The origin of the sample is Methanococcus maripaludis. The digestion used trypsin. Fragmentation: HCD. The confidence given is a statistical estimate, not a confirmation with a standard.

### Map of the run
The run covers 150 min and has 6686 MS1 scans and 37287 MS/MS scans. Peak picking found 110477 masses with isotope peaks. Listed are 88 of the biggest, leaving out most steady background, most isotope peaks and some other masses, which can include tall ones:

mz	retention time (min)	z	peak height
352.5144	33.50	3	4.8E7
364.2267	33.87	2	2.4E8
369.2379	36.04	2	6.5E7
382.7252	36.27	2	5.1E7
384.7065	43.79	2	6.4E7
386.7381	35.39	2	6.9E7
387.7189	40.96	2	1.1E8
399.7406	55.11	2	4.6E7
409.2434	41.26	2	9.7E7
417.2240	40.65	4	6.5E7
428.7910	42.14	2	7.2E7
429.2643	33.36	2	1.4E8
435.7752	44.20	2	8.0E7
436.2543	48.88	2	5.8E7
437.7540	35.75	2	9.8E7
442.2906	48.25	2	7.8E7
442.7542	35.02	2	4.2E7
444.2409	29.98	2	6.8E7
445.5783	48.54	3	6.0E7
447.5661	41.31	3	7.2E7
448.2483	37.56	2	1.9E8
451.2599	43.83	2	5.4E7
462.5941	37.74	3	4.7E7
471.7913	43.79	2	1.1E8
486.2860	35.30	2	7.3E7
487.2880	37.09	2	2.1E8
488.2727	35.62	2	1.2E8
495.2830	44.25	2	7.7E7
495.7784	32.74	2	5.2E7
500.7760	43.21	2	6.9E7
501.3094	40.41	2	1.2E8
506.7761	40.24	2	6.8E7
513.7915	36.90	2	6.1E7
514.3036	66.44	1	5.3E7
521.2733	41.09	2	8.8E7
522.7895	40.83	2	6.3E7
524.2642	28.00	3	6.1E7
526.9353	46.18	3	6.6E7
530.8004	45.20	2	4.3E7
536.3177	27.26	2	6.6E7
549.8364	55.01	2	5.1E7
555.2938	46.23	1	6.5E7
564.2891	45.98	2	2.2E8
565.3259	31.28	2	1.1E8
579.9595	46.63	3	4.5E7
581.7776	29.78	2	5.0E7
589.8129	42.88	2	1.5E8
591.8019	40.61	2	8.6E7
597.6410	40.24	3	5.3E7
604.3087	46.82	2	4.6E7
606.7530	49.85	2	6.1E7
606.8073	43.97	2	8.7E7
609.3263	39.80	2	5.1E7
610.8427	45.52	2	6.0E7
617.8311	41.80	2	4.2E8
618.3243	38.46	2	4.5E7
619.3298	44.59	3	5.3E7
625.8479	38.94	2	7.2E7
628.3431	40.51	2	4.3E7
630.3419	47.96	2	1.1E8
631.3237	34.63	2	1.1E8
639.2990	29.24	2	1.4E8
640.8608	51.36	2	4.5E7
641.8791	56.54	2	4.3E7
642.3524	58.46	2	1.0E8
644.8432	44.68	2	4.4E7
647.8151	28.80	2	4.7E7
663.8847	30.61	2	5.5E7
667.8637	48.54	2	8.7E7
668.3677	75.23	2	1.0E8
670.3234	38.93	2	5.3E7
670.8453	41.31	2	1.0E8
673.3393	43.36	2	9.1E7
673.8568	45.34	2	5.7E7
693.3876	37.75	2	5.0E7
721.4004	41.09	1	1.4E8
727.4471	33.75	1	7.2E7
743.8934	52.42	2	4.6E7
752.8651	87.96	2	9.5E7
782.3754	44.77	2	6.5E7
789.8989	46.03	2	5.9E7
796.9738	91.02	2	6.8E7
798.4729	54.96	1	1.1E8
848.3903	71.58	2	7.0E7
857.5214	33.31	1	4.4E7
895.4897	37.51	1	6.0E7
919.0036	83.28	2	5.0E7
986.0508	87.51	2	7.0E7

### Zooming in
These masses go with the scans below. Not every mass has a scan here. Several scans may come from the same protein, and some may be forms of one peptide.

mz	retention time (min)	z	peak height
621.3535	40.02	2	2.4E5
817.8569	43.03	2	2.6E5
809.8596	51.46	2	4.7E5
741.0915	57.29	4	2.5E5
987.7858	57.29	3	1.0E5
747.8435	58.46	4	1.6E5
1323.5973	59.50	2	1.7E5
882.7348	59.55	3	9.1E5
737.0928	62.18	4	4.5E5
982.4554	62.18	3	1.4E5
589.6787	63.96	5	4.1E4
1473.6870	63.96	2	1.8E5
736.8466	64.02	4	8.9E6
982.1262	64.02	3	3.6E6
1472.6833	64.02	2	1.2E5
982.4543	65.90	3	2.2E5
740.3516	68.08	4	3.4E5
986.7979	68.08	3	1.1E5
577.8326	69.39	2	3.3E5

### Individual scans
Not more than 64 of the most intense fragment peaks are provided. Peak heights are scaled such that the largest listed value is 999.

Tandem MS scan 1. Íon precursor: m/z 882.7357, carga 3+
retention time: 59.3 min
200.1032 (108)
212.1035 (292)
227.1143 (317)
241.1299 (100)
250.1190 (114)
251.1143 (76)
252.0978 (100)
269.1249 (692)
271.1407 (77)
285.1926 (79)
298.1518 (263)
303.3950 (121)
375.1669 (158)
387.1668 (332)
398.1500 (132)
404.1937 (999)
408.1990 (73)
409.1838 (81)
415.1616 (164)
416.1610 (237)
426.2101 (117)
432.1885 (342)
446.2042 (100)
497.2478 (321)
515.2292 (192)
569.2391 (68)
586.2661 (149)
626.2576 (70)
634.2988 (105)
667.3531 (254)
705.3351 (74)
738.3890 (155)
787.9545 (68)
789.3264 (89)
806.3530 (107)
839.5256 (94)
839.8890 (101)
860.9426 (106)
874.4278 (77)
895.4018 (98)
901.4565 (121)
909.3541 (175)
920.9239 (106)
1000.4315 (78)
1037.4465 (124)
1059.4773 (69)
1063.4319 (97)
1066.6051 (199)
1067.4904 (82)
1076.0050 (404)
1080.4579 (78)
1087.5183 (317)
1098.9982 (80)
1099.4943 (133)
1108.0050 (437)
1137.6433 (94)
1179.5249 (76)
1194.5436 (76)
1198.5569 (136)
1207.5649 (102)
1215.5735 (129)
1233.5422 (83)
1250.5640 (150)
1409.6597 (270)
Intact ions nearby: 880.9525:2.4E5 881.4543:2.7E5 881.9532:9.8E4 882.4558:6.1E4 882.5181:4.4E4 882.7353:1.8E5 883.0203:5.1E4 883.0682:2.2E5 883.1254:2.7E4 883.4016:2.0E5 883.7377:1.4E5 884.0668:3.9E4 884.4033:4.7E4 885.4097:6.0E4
Peptide candidates:
1. GPNYPNYAM[+15.9949]NVGHQGEYAGIAQAAH, confident
From: Methyl-coenzyme M reductase subunit alpha (mcrA, A0A7J9PKB0)
Peaks accounted for: 227.1143 = y_2 | 298.1518 = y_3 | 426.2101 = y_4 | 497.2478 = y_5 | 667.3531 = y_7 | 738.3890 = y_8 | 901.4565 = y_9 | 1087.5183 = y_11 | 1215.5735 = y_12 | 1409.6597 = y_14 | 705.3351 = y_14²⁺ | 920.9239 = y_18²⁺ | 1059.4773 = y_20²⁺ | 1108.0050 = y_21²⁺ | 269.1249 = b_3 | 432.1885 = b_4 | 806.3530 = b_7 | 408.1990 = y_4-H2O | 409.1838 = y_4-NH3 | 1198.5569 = y_12-NH3 | 1076.0050 = y_21-CH4SO²⁺ | 1098.9982 = y_21-H2O²⁺ | 1099.4943 = y_21-NH3²⁺ | 251.1143 = b_3-H2O | 252.0978 = b_3-NH3 | 415.1616 = b_4-NH3 | 626.2576 = b_6-NH3 | 789.3264 = b_7-NH3 | 241.1299 = a_3 | 404.1937 = a_4 | 200.1032 = internal-AQ | 212.1035 = internal-PN | 271.1407 = internal-NVG | 375.1669 = internal-PNY | 446.2042 = internal-PNYA | 586.2661 = internal-PNYPN

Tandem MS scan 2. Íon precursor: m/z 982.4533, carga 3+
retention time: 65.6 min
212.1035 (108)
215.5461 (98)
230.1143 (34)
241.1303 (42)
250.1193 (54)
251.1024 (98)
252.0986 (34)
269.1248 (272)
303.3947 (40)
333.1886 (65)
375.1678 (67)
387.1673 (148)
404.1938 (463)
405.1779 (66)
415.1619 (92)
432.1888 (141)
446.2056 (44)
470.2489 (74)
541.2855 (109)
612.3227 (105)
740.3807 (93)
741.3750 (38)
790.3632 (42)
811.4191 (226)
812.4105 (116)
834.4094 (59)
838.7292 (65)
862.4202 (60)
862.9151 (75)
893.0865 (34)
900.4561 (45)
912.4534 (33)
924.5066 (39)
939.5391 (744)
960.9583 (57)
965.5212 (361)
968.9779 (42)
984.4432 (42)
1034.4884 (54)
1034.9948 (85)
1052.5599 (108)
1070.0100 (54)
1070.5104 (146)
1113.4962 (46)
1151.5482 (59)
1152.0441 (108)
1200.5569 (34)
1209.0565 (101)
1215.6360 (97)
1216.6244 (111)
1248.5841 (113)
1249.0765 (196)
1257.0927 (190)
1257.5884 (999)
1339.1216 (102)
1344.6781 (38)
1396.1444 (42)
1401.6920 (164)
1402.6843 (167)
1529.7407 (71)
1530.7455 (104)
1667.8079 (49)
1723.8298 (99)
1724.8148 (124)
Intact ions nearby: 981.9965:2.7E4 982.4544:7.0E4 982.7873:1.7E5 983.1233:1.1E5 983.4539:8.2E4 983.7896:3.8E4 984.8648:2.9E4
Compared with scan 1, the neutral mass is about 299.15 Da heavier. The peaks in common include that scan's b_3 and b_4. Shifted by that mass, divided by the ion's charge: that scan's y_18²⁺ to 1070.5104 (y_21²⁺ here), y_20²⁺ to 1209.0565 (y_23²⁺ here), y_21²⁺ to 1257.5884 (y_24²⁺ here).
Peptide candidates:
1. GPNYPNYAMNVGHQ[+0.9840]GEYAGIAQAAHSAR, likely
2. GPNYPN[+0.9840]YAMNVGHQGEYAGIAQAAHSAR, unlikely
The doubt is over which residue is modified.
From: Methyl-coenzyme M reductase subunit alpha (mcrA, A0A7J9PKB0)
Peaks accounted for (best match): 333.1886 = y_3 | 470.2489 = y_4 | 541.2855 = y_5 | 612.3227 = y_6 | 740.3807 = y_7 | 811.4191 = y_8 | 924.5066 = y_9 | 1052.5599 = y_11 | 1215.6360 = y_12 | 1344.6781 = y_13 | 1401.6920 = y_14 | 1530.7455 = y_15 | 1667.8079 = y_16 | 834.4094 = y_16²⁺ | 1724.8148 = y_17 | 862.9151 = y_17²⁺ | 912.4534 = y_18²⁺ | 1034.9948 = y_20²⁺ | 1070.5104 = y_21²⁺ | 1152.0441 = y_22²⁺ | 1209.0565 = y_23²⁺ | 1257.5884 = y_24²⁺ | 1339.1216 = y_25²⁺ | 893.0865 = y_25³⁺ | 1396.1444 = y_26²⁺ | 269.1248 = b_3 | 432.1888 = b_4 | 960.9583 = y_19-NH3²⁺ | 1200.5569 = y_23-NH3²⁺ | 1248.5841 = y_24-H2O²⁺ | 1249.0765 = y_24-NH3²⁺ | 252.0986 = b_3-NH3 | 415.1619 = b_4-NH3 | 241.1303 = a_3 | 404.1938 = a_4 | 212.1035 = internal-PN | 375.1678 = internal-PNY | 446.2056 = internal-PNYA | 1402.6843 = y_14 13C

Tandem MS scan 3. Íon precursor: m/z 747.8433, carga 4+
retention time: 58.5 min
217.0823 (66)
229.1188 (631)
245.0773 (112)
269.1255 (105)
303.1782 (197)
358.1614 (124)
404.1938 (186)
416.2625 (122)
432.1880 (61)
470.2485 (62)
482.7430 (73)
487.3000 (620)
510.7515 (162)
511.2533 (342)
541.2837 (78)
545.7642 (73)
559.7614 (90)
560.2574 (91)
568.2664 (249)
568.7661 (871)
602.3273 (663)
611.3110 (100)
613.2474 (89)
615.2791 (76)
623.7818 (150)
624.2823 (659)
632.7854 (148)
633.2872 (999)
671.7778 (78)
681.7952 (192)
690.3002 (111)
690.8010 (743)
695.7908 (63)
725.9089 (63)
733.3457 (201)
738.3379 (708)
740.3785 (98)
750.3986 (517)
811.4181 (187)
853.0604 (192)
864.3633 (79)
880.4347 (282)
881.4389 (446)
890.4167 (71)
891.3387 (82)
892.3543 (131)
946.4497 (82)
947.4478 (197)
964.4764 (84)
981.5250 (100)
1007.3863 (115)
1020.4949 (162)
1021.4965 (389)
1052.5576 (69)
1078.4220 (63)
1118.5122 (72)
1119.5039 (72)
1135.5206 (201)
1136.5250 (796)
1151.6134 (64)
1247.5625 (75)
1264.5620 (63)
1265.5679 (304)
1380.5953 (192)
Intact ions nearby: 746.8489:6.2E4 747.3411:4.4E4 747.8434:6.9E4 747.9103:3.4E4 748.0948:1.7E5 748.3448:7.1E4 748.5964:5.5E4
Peptide candidates:
1. GPNYPNYAMNVGHQGE[+43.9898]YAGIAQAAHSAR, unlikely
From: Methyl-coenzyme M reductase subunit alpha (mcrA, A0A7J9PKB0), if the peptide is right
Peaks accounted for: 470.2485 = y_4 | 541.2837 = y_5 | 740.3785 = y_7 | 811.4181 = y_8 | 981.5250 = y_10 | 1052.5576 = y_11 | 853.0604 = y_24³⁺ | 269.1255 = b_3 | 432.1880 = b_4 | 404.1938 = a_4

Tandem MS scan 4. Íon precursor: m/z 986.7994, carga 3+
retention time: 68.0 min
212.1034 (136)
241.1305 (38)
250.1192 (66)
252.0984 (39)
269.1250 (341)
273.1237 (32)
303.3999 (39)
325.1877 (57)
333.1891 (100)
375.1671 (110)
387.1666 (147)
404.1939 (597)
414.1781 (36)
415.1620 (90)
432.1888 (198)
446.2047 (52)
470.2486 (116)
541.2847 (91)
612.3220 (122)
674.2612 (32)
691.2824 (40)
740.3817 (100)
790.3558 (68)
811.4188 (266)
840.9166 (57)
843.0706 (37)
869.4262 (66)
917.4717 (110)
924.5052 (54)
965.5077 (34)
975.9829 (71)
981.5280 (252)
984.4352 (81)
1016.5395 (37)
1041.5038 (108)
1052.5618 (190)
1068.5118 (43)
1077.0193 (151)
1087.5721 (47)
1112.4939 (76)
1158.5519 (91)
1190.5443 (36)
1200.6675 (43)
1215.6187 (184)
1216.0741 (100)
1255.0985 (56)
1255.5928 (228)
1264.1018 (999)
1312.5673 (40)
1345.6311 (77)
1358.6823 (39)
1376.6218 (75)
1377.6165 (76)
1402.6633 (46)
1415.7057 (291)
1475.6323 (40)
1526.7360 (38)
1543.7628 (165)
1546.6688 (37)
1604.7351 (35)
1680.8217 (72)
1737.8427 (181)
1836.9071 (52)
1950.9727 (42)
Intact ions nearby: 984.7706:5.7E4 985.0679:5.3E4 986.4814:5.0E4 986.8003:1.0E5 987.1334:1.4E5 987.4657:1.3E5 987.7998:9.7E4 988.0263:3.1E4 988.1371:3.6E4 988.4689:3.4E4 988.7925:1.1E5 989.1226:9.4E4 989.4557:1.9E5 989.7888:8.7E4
Against scan 1, this peptide measures about 312.19 Da heavier. Recurring here: scan 1's b_3 and b_4. Shifted by that mass, divided by the ion's charge: that scan's y_18²⁺ to 1077.0193 (y_21²⁺ here), y_21²⁺ to 1264.1018 (y_24²⁺ here).
Peptide candidates:
1. GPNYPNYAMNVGHQGE[+14.0157]YAGIAQAAHSAR, probable
From: Methyl-coenzyme M reductase subunit alpha (mcrA, A0A7J9PKB0)
Peaks accounted for: 333.1891 = y_3 | 470.2486 = y_4 | 541.2847 = y_5 | 612.3220 = y_6 | 740.3817 = y_7 | 811.4188 = y_8 | 924.5052 = y_9 | 981.5280 = y_10 | 1052.5618 = y_11 | 1215.6187 = y_12 | 1358.6823 = y_13 | 1415.7057 = y_14 | 1543.7628 = y_15 | 1680.8217 = y_16 | 840.9166 = y_16²⁺ | 1737.8427 = y_17 | 869.4262 = y_17²⁺ | 1836.9071 = y_18 | 1950.9727 = y_19 | 975.9829 = y_19²⁺ | 1041.5038 = y_20²⁺ | 1077.0193 = y_21²⁺ | 1158.5519 = y_22²⁺ | 1264.1018 = y_24²⁺ | 1345.6311 = y_25²⁺ | 1402.6633 = y_26²⁺ | 269.1250 = b_3 | 432.1888 = b_4 | 1526.7360 = y_15-NH3 | 1068.5118 = y_21-NH3²⁺ | 1255.0985 = y_24-H2O²⁺ | 1255.5928 = y_24-NH3²⁺ | 252.0984 = b_3-NH3 | 414.1781 = b_4-H2O | 415.1620 = b_4-NH3 | 241.1305 = a_3 | 404.1939 = a_4 | 212.1034 = internal-PN | 375.1671 = internal-PNY | 446.2047 = internal-PNYA

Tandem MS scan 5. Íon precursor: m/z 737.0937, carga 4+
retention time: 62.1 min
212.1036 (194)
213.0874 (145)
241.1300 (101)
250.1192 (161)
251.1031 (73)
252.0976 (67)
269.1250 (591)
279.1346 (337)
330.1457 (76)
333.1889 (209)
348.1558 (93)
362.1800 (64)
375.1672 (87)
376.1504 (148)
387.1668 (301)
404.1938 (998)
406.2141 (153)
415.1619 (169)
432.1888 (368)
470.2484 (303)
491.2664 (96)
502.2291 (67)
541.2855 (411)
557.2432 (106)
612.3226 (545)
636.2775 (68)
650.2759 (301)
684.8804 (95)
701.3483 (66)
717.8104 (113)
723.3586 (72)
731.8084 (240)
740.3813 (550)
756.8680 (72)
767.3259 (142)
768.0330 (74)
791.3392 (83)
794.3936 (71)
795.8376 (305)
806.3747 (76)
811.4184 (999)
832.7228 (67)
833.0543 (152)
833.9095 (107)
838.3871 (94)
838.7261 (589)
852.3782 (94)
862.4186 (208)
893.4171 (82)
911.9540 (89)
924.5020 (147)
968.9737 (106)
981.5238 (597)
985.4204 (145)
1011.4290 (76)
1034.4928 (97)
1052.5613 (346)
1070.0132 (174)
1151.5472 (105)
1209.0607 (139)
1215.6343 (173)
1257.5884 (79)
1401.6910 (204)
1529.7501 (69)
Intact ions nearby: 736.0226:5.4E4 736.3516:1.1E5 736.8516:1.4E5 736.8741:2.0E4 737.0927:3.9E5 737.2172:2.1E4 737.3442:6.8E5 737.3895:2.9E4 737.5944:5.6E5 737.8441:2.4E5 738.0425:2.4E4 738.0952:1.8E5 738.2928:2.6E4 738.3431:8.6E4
Compared with scan 4, this peptide measures about 13.03 Da lighter. Recurring here: that scan's y_5, y_6, y_7, y_8, y_9, y_10, y_11 and y_12. Shifted by that mass, divided by the ion's charge: that scan's y_24²⁺ to 1257.5884.
Peptide candidates:
1. GPNYPN[+0.9840]YAMNVGHQGEYAGIAQAAHSAR, confident
From: Methyl-coenzyme M reductase subunit alpha (mcrA, A0A7J9PKB0)
Peaks accounted for: 333.1889 = y_3 | 470.2484 = y_4 | 541.2855 = y_5 | 612.3226 = y_6 | 740.3813 = y_7 | 811.4184 = y_8 | 406.2141 = y_8²⁺ | 924.5020 = y_9 | 981.5238 = y_10 | 491.2664 = y_10²⁺ | 1052.5613 = y_11 | 1215.6343 = y_12 | 1401.6910 = y_14 | 701.3483 = y_14²⁺ | 1529.7501 = y_15 | 833.9095 = y_16²⁺ | 862.4186 = y_17²⁺ | 911.9540 = y_18²⁺ | 968.9737 = y_19²⁺ | 1034.4928 = y_20²⁺ | 1070.0132 = y_21²⁺ | 1151.5472 = y_22²⁺ | 768.0330 = y_22³⁺ | 1209.0607 = y_23²⁺ | 806.3747 = y_23³⁺ | 1257.5884 = y_24²⁺ | 838.7261 = y_24³⁺ | 269.1250 = b_3 | 432.1888 = b_4 | 1011.4290 = b_19²⁺ | 723.3586 = y_7-NH3 | 362.1800 = y_7-NH3²⁺ | 794.3936 = y_8-NH3 | 756.8680 = y_15-NH3²⁺ | 252.0976 = b_3-NH3 | 415.1619 = b_4-NH3 | 241.1300 = a_3 | 404.1938 = a_4 | 212.1036 = internal-PN | 213.0874 = internal-PN[+0.9840] | 375.1672 = internal-PNY | 376.1504 = internal-YPN[+0.9840]

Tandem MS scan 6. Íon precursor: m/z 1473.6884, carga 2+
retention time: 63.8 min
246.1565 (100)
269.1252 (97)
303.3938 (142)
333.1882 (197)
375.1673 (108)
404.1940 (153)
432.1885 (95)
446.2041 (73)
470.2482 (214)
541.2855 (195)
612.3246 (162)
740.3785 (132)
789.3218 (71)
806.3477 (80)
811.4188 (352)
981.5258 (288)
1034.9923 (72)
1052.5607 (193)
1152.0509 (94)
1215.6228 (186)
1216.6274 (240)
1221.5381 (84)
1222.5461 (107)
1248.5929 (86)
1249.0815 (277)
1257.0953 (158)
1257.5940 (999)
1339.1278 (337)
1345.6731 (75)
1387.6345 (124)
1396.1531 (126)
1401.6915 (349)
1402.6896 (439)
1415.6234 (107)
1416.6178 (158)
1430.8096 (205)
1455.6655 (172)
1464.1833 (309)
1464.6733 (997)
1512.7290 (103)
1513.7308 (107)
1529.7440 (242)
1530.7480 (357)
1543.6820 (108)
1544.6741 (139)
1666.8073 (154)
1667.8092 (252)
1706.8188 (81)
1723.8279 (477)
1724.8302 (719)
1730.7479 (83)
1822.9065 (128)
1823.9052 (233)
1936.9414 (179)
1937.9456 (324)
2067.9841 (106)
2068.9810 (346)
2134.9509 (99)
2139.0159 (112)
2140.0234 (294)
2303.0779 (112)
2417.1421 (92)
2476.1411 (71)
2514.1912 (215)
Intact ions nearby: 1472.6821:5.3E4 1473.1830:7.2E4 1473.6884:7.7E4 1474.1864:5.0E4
Peptide candidates:
1. GPNYPNYAMNVGHQGEYAGIAQAAHSAR as its M+2 isotope, probable
From: Methyl-coenzyme M reductase subunit alpha (mcrA, A0A7J9PKB0)
Peaks accounted for: 246.1565 = y_2 | 333.1882 = y_3 | 470.2482 = y_4 | 541.2855 = y_5 | 612.3246 = y_6 | 740.3785 = y_7 | 811.4188 = y_8 | 981.5258 = y_10 | 1052.5607 = y_11 | 1215.6228 = y_12 | 1401.6915 = y_14 | 1529.7440 = y_15 | 1666.8073 = y_16 | 1723.8279 = y_17 | 1822.9065 = y_18 | 1936.9414 = y_19 | 2067.9841 = y_20 | 2139.0159 = y_21 | 1257.0953 = y_24²⁺ | 269.1252 = b_3 | 432.1885 = b_4 | 806.3477 = b_7 | 1221.5381 = b_11 | 1415.6234 = b_13 | 1543.6820 = b_14 | 1512.7290 = y_15-NH3 | 789.3218 = b_7-NH3 | 404.1940 = a_4 | 1464.1833 = parent-NH3²⁺ | 375.1673 = internal-PNY | 446.2041 = internal-PNYA | 1216.6274 = y_12 13C | 1222.5461 = b_11 13C | 1257.5940 = y_24²⁺ 13C | 1402.6896 = y_14 13C | 1416.6178 = b_13 13C | 1464.6733 = parent-NH3²⁺ 13C | 1513.7308 = y_15-NH3 13C | 1530.7480 = y_15 13C | 1544.6741 = b_14 13C | 1667.8092 = y_16 13C | 1724.8302 = y_17 13C | 1823.9052 = y_18 13C | 1937.9456 = y_19 13C | 2068.9810 = y_20 13C | 2140.0234 = y_21 13C

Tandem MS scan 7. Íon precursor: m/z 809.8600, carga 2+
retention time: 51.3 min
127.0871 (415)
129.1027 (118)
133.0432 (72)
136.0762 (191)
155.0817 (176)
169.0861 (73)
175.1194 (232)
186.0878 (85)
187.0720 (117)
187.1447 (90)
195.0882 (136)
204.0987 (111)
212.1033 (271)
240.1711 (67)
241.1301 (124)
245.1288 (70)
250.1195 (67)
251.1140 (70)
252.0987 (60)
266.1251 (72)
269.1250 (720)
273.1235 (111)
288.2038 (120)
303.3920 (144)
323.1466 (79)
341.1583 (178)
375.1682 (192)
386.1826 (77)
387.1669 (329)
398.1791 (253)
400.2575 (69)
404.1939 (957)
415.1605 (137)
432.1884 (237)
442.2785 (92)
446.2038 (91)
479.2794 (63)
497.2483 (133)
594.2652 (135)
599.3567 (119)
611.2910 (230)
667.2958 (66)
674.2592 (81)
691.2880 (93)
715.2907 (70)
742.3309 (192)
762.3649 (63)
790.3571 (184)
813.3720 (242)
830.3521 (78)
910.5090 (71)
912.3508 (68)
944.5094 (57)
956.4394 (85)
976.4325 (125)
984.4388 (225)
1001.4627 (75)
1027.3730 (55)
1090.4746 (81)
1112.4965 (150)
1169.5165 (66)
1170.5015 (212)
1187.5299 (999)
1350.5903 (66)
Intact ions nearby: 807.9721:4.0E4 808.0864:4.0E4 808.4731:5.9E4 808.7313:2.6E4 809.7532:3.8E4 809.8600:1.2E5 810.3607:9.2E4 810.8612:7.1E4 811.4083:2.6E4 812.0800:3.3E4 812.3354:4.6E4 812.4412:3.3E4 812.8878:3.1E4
Against scan 1, the neutral mass is about 1027.48 Da lighter. Shared peaks include that scan's b_3 and b_4. Shifted by that mass, divided by the ion's charge: scan 1's y_21²⁺ to 594.2652 (y_11²⁺ here).
Peptide candidates:
1. GPNYPNYAMNVGHQG, confident
From: Methyl-coenzyme M reductase subunit alpha (mcrA, A0A7J9PKB0)
Peaks accounted for: 204.0987 = y_2 | 341.1583 = y_3 | 398.1791 = y_4 | 497.2483 = y_5 | 611.2910 = y_6 | 742.3309 = y_7 | 813.3720 = y_8 | 976.4325 = y_9 | 1090.4746 = y_10 | 1187.5299 = y_11 | 594.2652 = y_11²⁺ | 1350.5903 = y_12 | 155.0817 = b_2 | 269.1250 = b_3 | 432.1884 = b_4 | 186.0878 = y_2-H2O | 187.0720 = y_2-NH3 | 323.1466 = y_3-H2O | 1170.5015 = y_11-NH3 | 251.1140 = b_3-H2O | 252.0987 = b_3-NH3 | 415.1605 = b_4-NH3 | 127.0871 = a_2 | 241.1301 = a_3 | 404.1939 = a_4 | 195.0882 = internal-GH | 212.1033 = internal-PN | 266.1251 = internal-HQ | 375.1682 = internal-PNY | 446.2038 = internal-PNYA | 691.2880 = internal-PNYAMN | 136.0762 = immonium Y

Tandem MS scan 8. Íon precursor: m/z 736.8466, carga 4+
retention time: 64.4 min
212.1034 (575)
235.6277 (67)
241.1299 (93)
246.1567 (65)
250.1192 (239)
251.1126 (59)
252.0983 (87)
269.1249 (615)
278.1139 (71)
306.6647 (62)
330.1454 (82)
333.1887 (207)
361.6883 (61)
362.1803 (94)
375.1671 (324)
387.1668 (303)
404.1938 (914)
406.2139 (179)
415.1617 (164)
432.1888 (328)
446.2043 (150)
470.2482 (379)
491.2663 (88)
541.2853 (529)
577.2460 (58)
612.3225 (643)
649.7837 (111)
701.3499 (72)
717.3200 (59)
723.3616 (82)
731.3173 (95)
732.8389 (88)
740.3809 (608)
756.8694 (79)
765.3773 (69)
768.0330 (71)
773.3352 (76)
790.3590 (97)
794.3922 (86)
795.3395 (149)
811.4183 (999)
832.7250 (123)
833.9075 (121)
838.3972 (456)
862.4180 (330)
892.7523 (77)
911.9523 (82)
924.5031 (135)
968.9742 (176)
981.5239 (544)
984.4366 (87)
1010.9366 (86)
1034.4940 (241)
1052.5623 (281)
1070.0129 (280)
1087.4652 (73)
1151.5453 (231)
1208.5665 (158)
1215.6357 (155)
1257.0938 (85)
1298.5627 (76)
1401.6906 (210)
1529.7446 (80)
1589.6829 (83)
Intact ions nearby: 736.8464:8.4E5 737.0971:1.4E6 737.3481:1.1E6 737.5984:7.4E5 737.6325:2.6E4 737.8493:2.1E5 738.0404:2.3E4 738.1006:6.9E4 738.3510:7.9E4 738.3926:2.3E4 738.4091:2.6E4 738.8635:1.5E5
Against scan 5, the neutral mass is about 0.99 Da lighter. Recurring here: that scan's y_16²⁺, y_17²⁺, y_18²⁺, y_19²⁺, y_20²⁺, y_21²⁺, y_22²⁺ and y_22³⁺. Moved by the same mass, divided by the ion's charge: that scan's b_19²⁺ to 1010.9366, y_23²⁺ to 1208.5665, y_24²⁺ to 1257.0938, y_24³⁺ to 838.3972.
Peptide candidates:
1. GPNYPNYAMNVGHQGEYAGIAQAAHSAR, confident
From: Methyl-coenzyme M reductase subunit alpha (mcrA, A0A7J9PKB0)
Peaks accounted for: 246.1567 = y_2 | 333.1887 = y_3 | 470.2482 = y_4 | 235.6277 = y_4²⁺ | 541.2853 = y_5 | 612.3225 = y_6 | 306.6647 = y_6²⁺ | 740.3809 = y_7 | 811.4183 = y_8 | 406.2139 = y_8²⁺ | 924.5031 = y_9 | 981.5239 = y_10 | 491.2663 = y_10²⁺ | 1052.5623 = y_11 | 1215.6357 = y_12 | 1401.6906 = y_14 | 701.3499 = y_14²⁺ | 1529.7446 = y_15 | 765.3773 = y_15²⁺ | 833.9075 = y_16²⁺ | 862.4180 = y_17²⁺ | 911.9523 = y_18²⁺ | 968.9742 = y_19²⁺ | 1034.4940 = y_20²⁺ | 1070.0129 = y_21²⁺ | 1151.5453 = y_22²⁺ | 768.0330 = y_22³⁺ | 1208.5665 = y_23²⁺ | 1257.0938 = y_24²⁺ | 838.3972 = y_24³⁺ | 892.7523 = y_25³⁺ | 269.1249 = b_3 | 432.1888 = b_4 | 1010.9366 = b_19²⁺ | 723.3616 = y_7-NH3 | 361.6883 = y_7-H2O²⁺ | 362.1803 = y_7-NH3²⁺ | 794.3922 = y_8-NH3 | 756.8694 = y_15-NH3²⁺ | 251.1126 = b_3-H2O | 252.0983 = b_3-NH3 | 415.1617 = b_4-NH3 | 241.1299 = a_3 | 404.1938 = a_4 | 212.1034 = internal-PN | 250.1192 = internal-NY-CO | 278.1139 = internal-NY | 375.1671 = internal-PNY | 446.2043 = internal-PNYA | 577.2460 = internal-PNYAM

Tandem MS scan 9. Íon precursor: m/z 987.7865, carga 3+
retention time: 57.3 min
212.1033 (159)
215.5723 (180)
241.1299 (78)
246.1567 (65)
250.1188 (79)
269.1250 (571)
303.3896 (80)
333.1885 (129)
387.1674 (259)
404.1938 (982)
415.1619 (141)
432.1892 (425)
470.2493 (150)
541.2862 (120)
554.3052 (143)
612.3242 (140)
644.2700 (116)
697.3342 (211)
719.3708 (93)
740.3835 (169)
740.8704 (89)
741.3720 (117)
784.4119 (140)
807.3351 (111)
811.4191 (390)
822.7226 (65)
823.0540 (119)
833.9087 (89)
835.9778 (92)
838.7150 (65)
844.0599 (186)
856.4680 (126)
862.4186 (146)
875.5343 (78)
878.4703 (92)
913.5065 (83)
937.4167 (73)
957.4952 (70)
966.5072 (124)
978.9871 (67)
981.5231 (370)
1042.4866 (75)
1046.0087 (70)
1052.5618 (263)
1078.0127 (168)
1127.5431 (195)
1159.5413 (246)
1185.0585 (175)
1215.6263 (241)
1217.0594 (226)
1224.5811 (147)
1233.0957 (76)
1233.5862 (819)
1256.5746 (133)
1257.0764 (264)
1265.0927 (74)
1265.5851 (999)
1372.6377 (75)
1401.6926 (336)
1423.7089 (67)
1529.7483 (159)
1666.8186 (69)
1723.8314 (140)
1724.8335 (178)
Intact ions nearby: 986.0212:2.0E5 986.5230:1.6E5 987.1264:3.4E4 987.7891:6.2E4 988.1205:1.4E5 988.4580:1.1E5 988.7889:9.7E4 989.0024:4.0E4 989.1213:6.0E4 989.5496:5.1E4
Against scan 5, this peptide measures about 15.99 Da heavier. Recurring here: scan 5's y_8, y_10, y_11, y_12, y_14, y_15, y_16²⁺ and y_17²⁺. Shifted by that mass, divided by the ion's charge: that scan's y_20²⁺ to 1042.4866, y_21²⁺ to 1078.0127, y_22²⁺ to 1159.5413, y_23²⁺ to 1217.0594, y_24²⁺ to 1265.5851.
Peptide candidates:
1. GPNYPN[+0.9840]YAM[+15.9949]NVGHQGEYAGIAQAAHSAR, confident
From: Methyl-coenzyme M reductase subunit alpha (mcrA, A0A7J9PKB0)
Peaks accounted for: 246.1567 = y_2 | 333.1885 = y_3 | 470.2493 = y_4 | 541.2862 = y_5 | 612.3242 = y_6 | 740.3835 = y_7 | 811.4191 = y_8 | 981.5231 = y_10 | 1052.5618 = y_11 | 1215.6263 = y_12 | 1401.6926 = y_14 | 1529.7483 = y_15 | 1666.8186 = y_16 | 833.9087 = y_16²⁺ | 1723.8314 = y_17 | 862.4186 = y_17²⁺ | 1042.4866 = y_20²⁺ | 1078.0127 = y_21²⁺ | 1159.5413 = y_22²⁺ | 1217.0594 = y_23²⁺ | 1265.5851 = y_24²⁺ | 269.1250 = b_3 | 432.1892 = b_4 | 644.2700 = b_6 | 807.3351 = b_7 | 1046.0087 = y_21-CH4SO²⁺ | 1127.5431 = y_22-CH4SO²⁺ | 1185.0585 = y_23-CH4SO²⁺ | 1233.5862 = y_24-CH4SO²⁺ | 1256.5746 = y_24-H2O²⁺ | 1257.0764 = y_24-NH3²⁺ | 415.1619 = b_4-NH3 | 241.1299 = a_3 | 404.1938 = a_4 | 212.1033 = internal-PN | 1724.8335 = y_17 13C

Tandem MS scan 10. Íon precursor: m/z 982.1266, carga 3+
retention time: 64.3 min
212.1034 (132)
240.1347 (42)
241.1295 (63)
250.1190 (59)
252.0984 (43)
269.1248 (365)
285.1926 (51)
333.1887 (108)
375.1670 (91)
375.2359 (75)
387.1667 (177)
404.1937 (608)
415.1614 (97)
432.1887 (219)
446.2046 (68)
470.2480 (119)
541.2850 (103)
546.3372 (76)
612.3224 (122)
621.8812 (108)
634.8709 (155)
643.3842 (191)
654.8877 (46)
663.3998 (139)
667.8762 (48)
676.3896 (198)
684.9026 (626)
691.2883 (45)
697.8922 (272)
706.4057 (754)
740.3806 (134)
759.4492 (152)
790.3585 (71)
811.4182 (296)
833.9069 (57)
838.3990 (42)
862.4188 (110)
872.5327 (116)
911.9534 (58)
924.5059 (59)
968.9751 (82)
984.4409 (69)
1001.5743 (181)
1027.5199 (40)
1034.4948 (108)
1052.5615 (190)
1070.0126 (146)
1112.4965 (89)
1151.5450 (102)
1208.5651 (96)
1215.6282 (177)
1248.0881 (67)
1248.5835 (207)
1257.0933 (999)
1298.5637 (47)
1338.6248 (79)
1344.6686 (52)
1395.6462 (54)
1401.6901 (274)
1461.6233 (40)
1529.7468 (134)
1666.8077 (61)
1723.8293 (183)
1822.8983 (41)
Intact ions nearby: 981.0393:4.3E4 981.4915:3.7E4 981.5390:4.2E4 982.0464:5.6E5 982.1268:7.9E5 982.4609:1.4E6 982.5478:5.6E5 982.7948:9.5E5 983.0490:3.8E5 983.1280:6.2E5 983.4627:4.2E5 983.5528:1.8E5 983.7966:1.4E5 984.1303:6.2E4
Same neutral mass as scan 8, at another charge and at about the same time. Shared peaks include scan 8's y_17²⁺, y_18²⁺, y_19²⁺, y_20²⁺, y_21²⁺, y_22²⁺, y_23²⁺ and y_24²⁺.
Peptide candidates:
1. GPNYPNYAMNVGHQGEYAGIAQAAHSAR, confident
From: Methyl-coenzyme M reductase subunit alpha (mcrA, A0A7J9PKB0)
Peaks accounted for: 333.1887 = y_3 | 470.2480 = y_4 | 541.2850 = y_5 | 612.3224 = y_6 | 740.3806 = y_7 | 811.4182 = y_8 | 924.5059 = y_9 | 1052.5615 = y_11 | 1215.6282 = y_12 | 1344.6686 = y_13 | 1401.6901 = y_14 | 1529.7468 = y_15 | 1666.8077 = y_16 | 833.9069 = y_16²⁺ | 1723.8293 = y_17 | 862.4188 = y_17²⁺ | 1822.8983 = y_18 | 911.9534 = y_18²⁺ | 968.9751 = y_19²⁺ | 1034.4948 = y_20²⁺ | 1070.0126 = y_21²⁺ | 1151.5450 = y_22²⁺ | 1208.5651 = y_23²⁺ | 1257.0933 = y_24²⁺ | 1338.6248 = y_25²⁺ | 1395.6462 = y_26²⁺ | 269.1248 = b_3 | 432.1887 = b_4 | 1248.0881 = y_24-H2O²⁺ | 1248.5835 = y_24-NH3²⁺ | 252.0984 = b_3-NH3 | 415.1614 = b_4-NH3 | 241.1295 = a_3 | 404.1937 = a_4 | 212.1034 = internal-PN | 375.1670 = internal-PNY | 446.2046 = internal-PNYA | 691.2883 = internal-PNYAMN

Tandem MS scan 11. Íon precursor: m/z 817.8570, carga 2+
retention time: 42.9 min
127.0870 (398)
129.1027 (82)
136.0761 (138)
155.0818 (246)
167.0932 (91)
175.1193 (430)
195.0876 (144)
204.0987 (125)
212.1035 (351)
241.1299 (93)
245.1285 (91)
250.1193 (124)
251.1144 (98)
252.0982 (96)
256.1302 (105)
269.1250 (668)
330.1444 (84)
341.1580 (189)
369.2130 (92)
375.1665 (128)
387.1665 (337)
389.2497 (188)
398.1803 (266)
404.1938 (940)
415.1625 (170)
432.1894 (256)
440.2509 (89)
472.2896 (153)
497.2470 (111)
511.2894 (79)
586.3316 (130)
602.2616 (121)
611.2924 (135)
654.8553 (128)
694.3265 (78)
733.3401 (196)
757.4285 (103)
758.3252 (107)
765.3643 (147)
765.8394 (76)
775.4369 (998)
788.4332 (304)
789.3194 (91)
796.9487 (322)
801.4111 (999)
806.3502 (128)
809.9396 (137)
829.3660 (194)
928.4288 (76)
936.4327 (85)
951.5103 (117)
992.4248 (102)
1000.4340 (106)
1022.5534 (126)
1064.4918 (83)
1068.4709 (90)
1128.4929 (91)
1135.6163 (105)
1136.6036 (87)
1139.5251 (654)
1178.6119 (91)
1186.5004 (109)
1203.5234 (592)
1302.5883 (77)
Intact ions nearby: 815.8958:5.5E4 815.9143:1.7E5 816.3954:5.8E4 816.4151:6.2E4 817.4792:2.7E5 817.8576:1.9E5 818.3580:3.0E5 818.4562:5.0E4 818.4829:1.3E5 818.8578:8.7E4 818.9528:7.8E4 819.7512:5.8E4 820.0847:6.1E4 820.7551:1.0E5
Against scan 7, the neutral mass is about 15.99 Da heavier. The peaks in common include that scan's b_2, b_3, b_4, y_2, y_3, y_4, y_5 and y_6. Moved by the same mass, divided by the ion's charge: scan 7's y_7 to 758.3252, y_8 to 829.3660, y_9 to 992.4248, y_11 to 1203.5234, y_11²⁺ to 602.2616.
Peptide candidates:
1. GPNYPNYAM[+15.9949]NVGHQG, confident
From: Methyl-coenzyme M reductase subunit alpha (mcrA, A0A7J9PKB0)
Peaks accounted for: 204.0987 = y_2 | 341.1580 = y_3 | 398.1803 = y_4 | 497.2470 = y_5 | 611.2924 = y_6 | 758.3252 = y_7 | 829.3660 = y_8 | 992.4248 = y_9 | 1203.5234 = y_11 | 602.2616 = y_11²⁺ | 155.0818 = b_2 | 269.1250 = b_3 | 432.1894 = b_4 | 806.3502 = b_7 | 694.3265 = y_7-CH4SO | 765.3643 = y_8-CH4SO | 928.4288 = y_9-CH4SO | 1139.5251 = y_11-CH4SO | 1186.5004 = y_11-NH3 | 1302.5883 = y_12-CH4SO | 251.1144 = b_3-H2O | 252.0982 = b_3-NH3 | 415.1625 = b_4-NH3 | 789.3194 = b_7-NH3 | 127.0870 = a_2 | 241.1299 = a_3 | 404.1938 = a_4 | 375.1665 = internal-PNY | 136.0761 = immonium Y

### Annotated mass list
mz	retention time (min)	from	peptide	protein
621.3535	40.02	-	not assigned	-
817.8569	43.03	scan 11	GPNYPNYAM[+15.9949]NVGHQG	mcrA
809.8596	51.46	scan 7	GPNYPNYAMNVGHQG	mcrA
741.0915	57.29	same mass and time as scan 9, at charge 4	GPNYPN[+0.9840]YAM[+15.9949]NVGHQGEYAGIAQAAHSAR	mcrA
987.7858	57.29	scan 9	GPNYPN[+0.9840]YAM[+15.9949]NVGHQGEYAGIAQAAHSAR	mcrA
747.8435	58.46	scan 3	GPNYPNYAMNVGHQGE[+43.9898]YAGIAQAAHSAR (only a guess)	mcrA, if the peptide is right
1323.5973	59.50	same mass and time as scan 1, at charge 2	GPNYPNYAM[+15.9949]NVGHQGEYAGIAQAAH	mcrA
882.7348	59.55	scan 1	GPNYPNYAM[+15.9949]NVGHQGEYAGIAQAAH	mcrA
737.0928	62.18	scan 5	GPNYPN[+0.9840]YAMNVGHQGEYAGIAQAAHSAR	mcrA
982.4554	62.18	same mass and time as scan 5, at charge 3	GPNYPN[+0.9840]YAMNVGHQGEYAGIAQAAHSAR	mcrA
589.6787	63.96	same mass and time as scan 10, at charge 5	GPNYPNYAMNVGHQGEYAGIAQAAHSAR	mcrA
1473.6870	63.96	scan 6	GPNYPNYAMNVGHQGEYAGIAQAAHSAR as its M+2 isotope	mcrA
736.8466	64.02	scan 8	GPNYPNYAMNVGHQGEYAGIAQAAHSAR	mcrA
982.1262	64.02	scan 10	GPNYPNYAMNVGHQGEYAGIAQAAHSAR	mcrA
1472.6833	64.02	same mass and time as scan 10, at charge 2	GPNYPNYAMNVGHQGEYAGIAQAAHSAR	mcrA
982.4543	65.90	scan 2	GPNYPNYAMNVGHQ[+0.9840]GEYAGIAQAAHSAR (site uncertain)	mcrA
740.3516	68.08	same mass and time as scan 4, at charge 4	GPNYPNYAMNVGHQGE[+14.0157]YAGIAQAAHSAR	mcrA
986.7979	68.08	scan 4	GPNYPNYAMNVGHQGE[+14.0157]YAGIAQAAHSAR	mcrA
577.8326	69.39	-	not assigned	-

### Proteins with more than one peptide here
- Scans 1, 2, 4, 5, 6, 7, 8, 9, 10 and 11: 3 peptides of Methyl-coenzyme M reductase subunit alpha (mcrA, A0A7J9PKB0). These scans cover residues 475-502 of its 553 residues. Scan 3 may belong here too.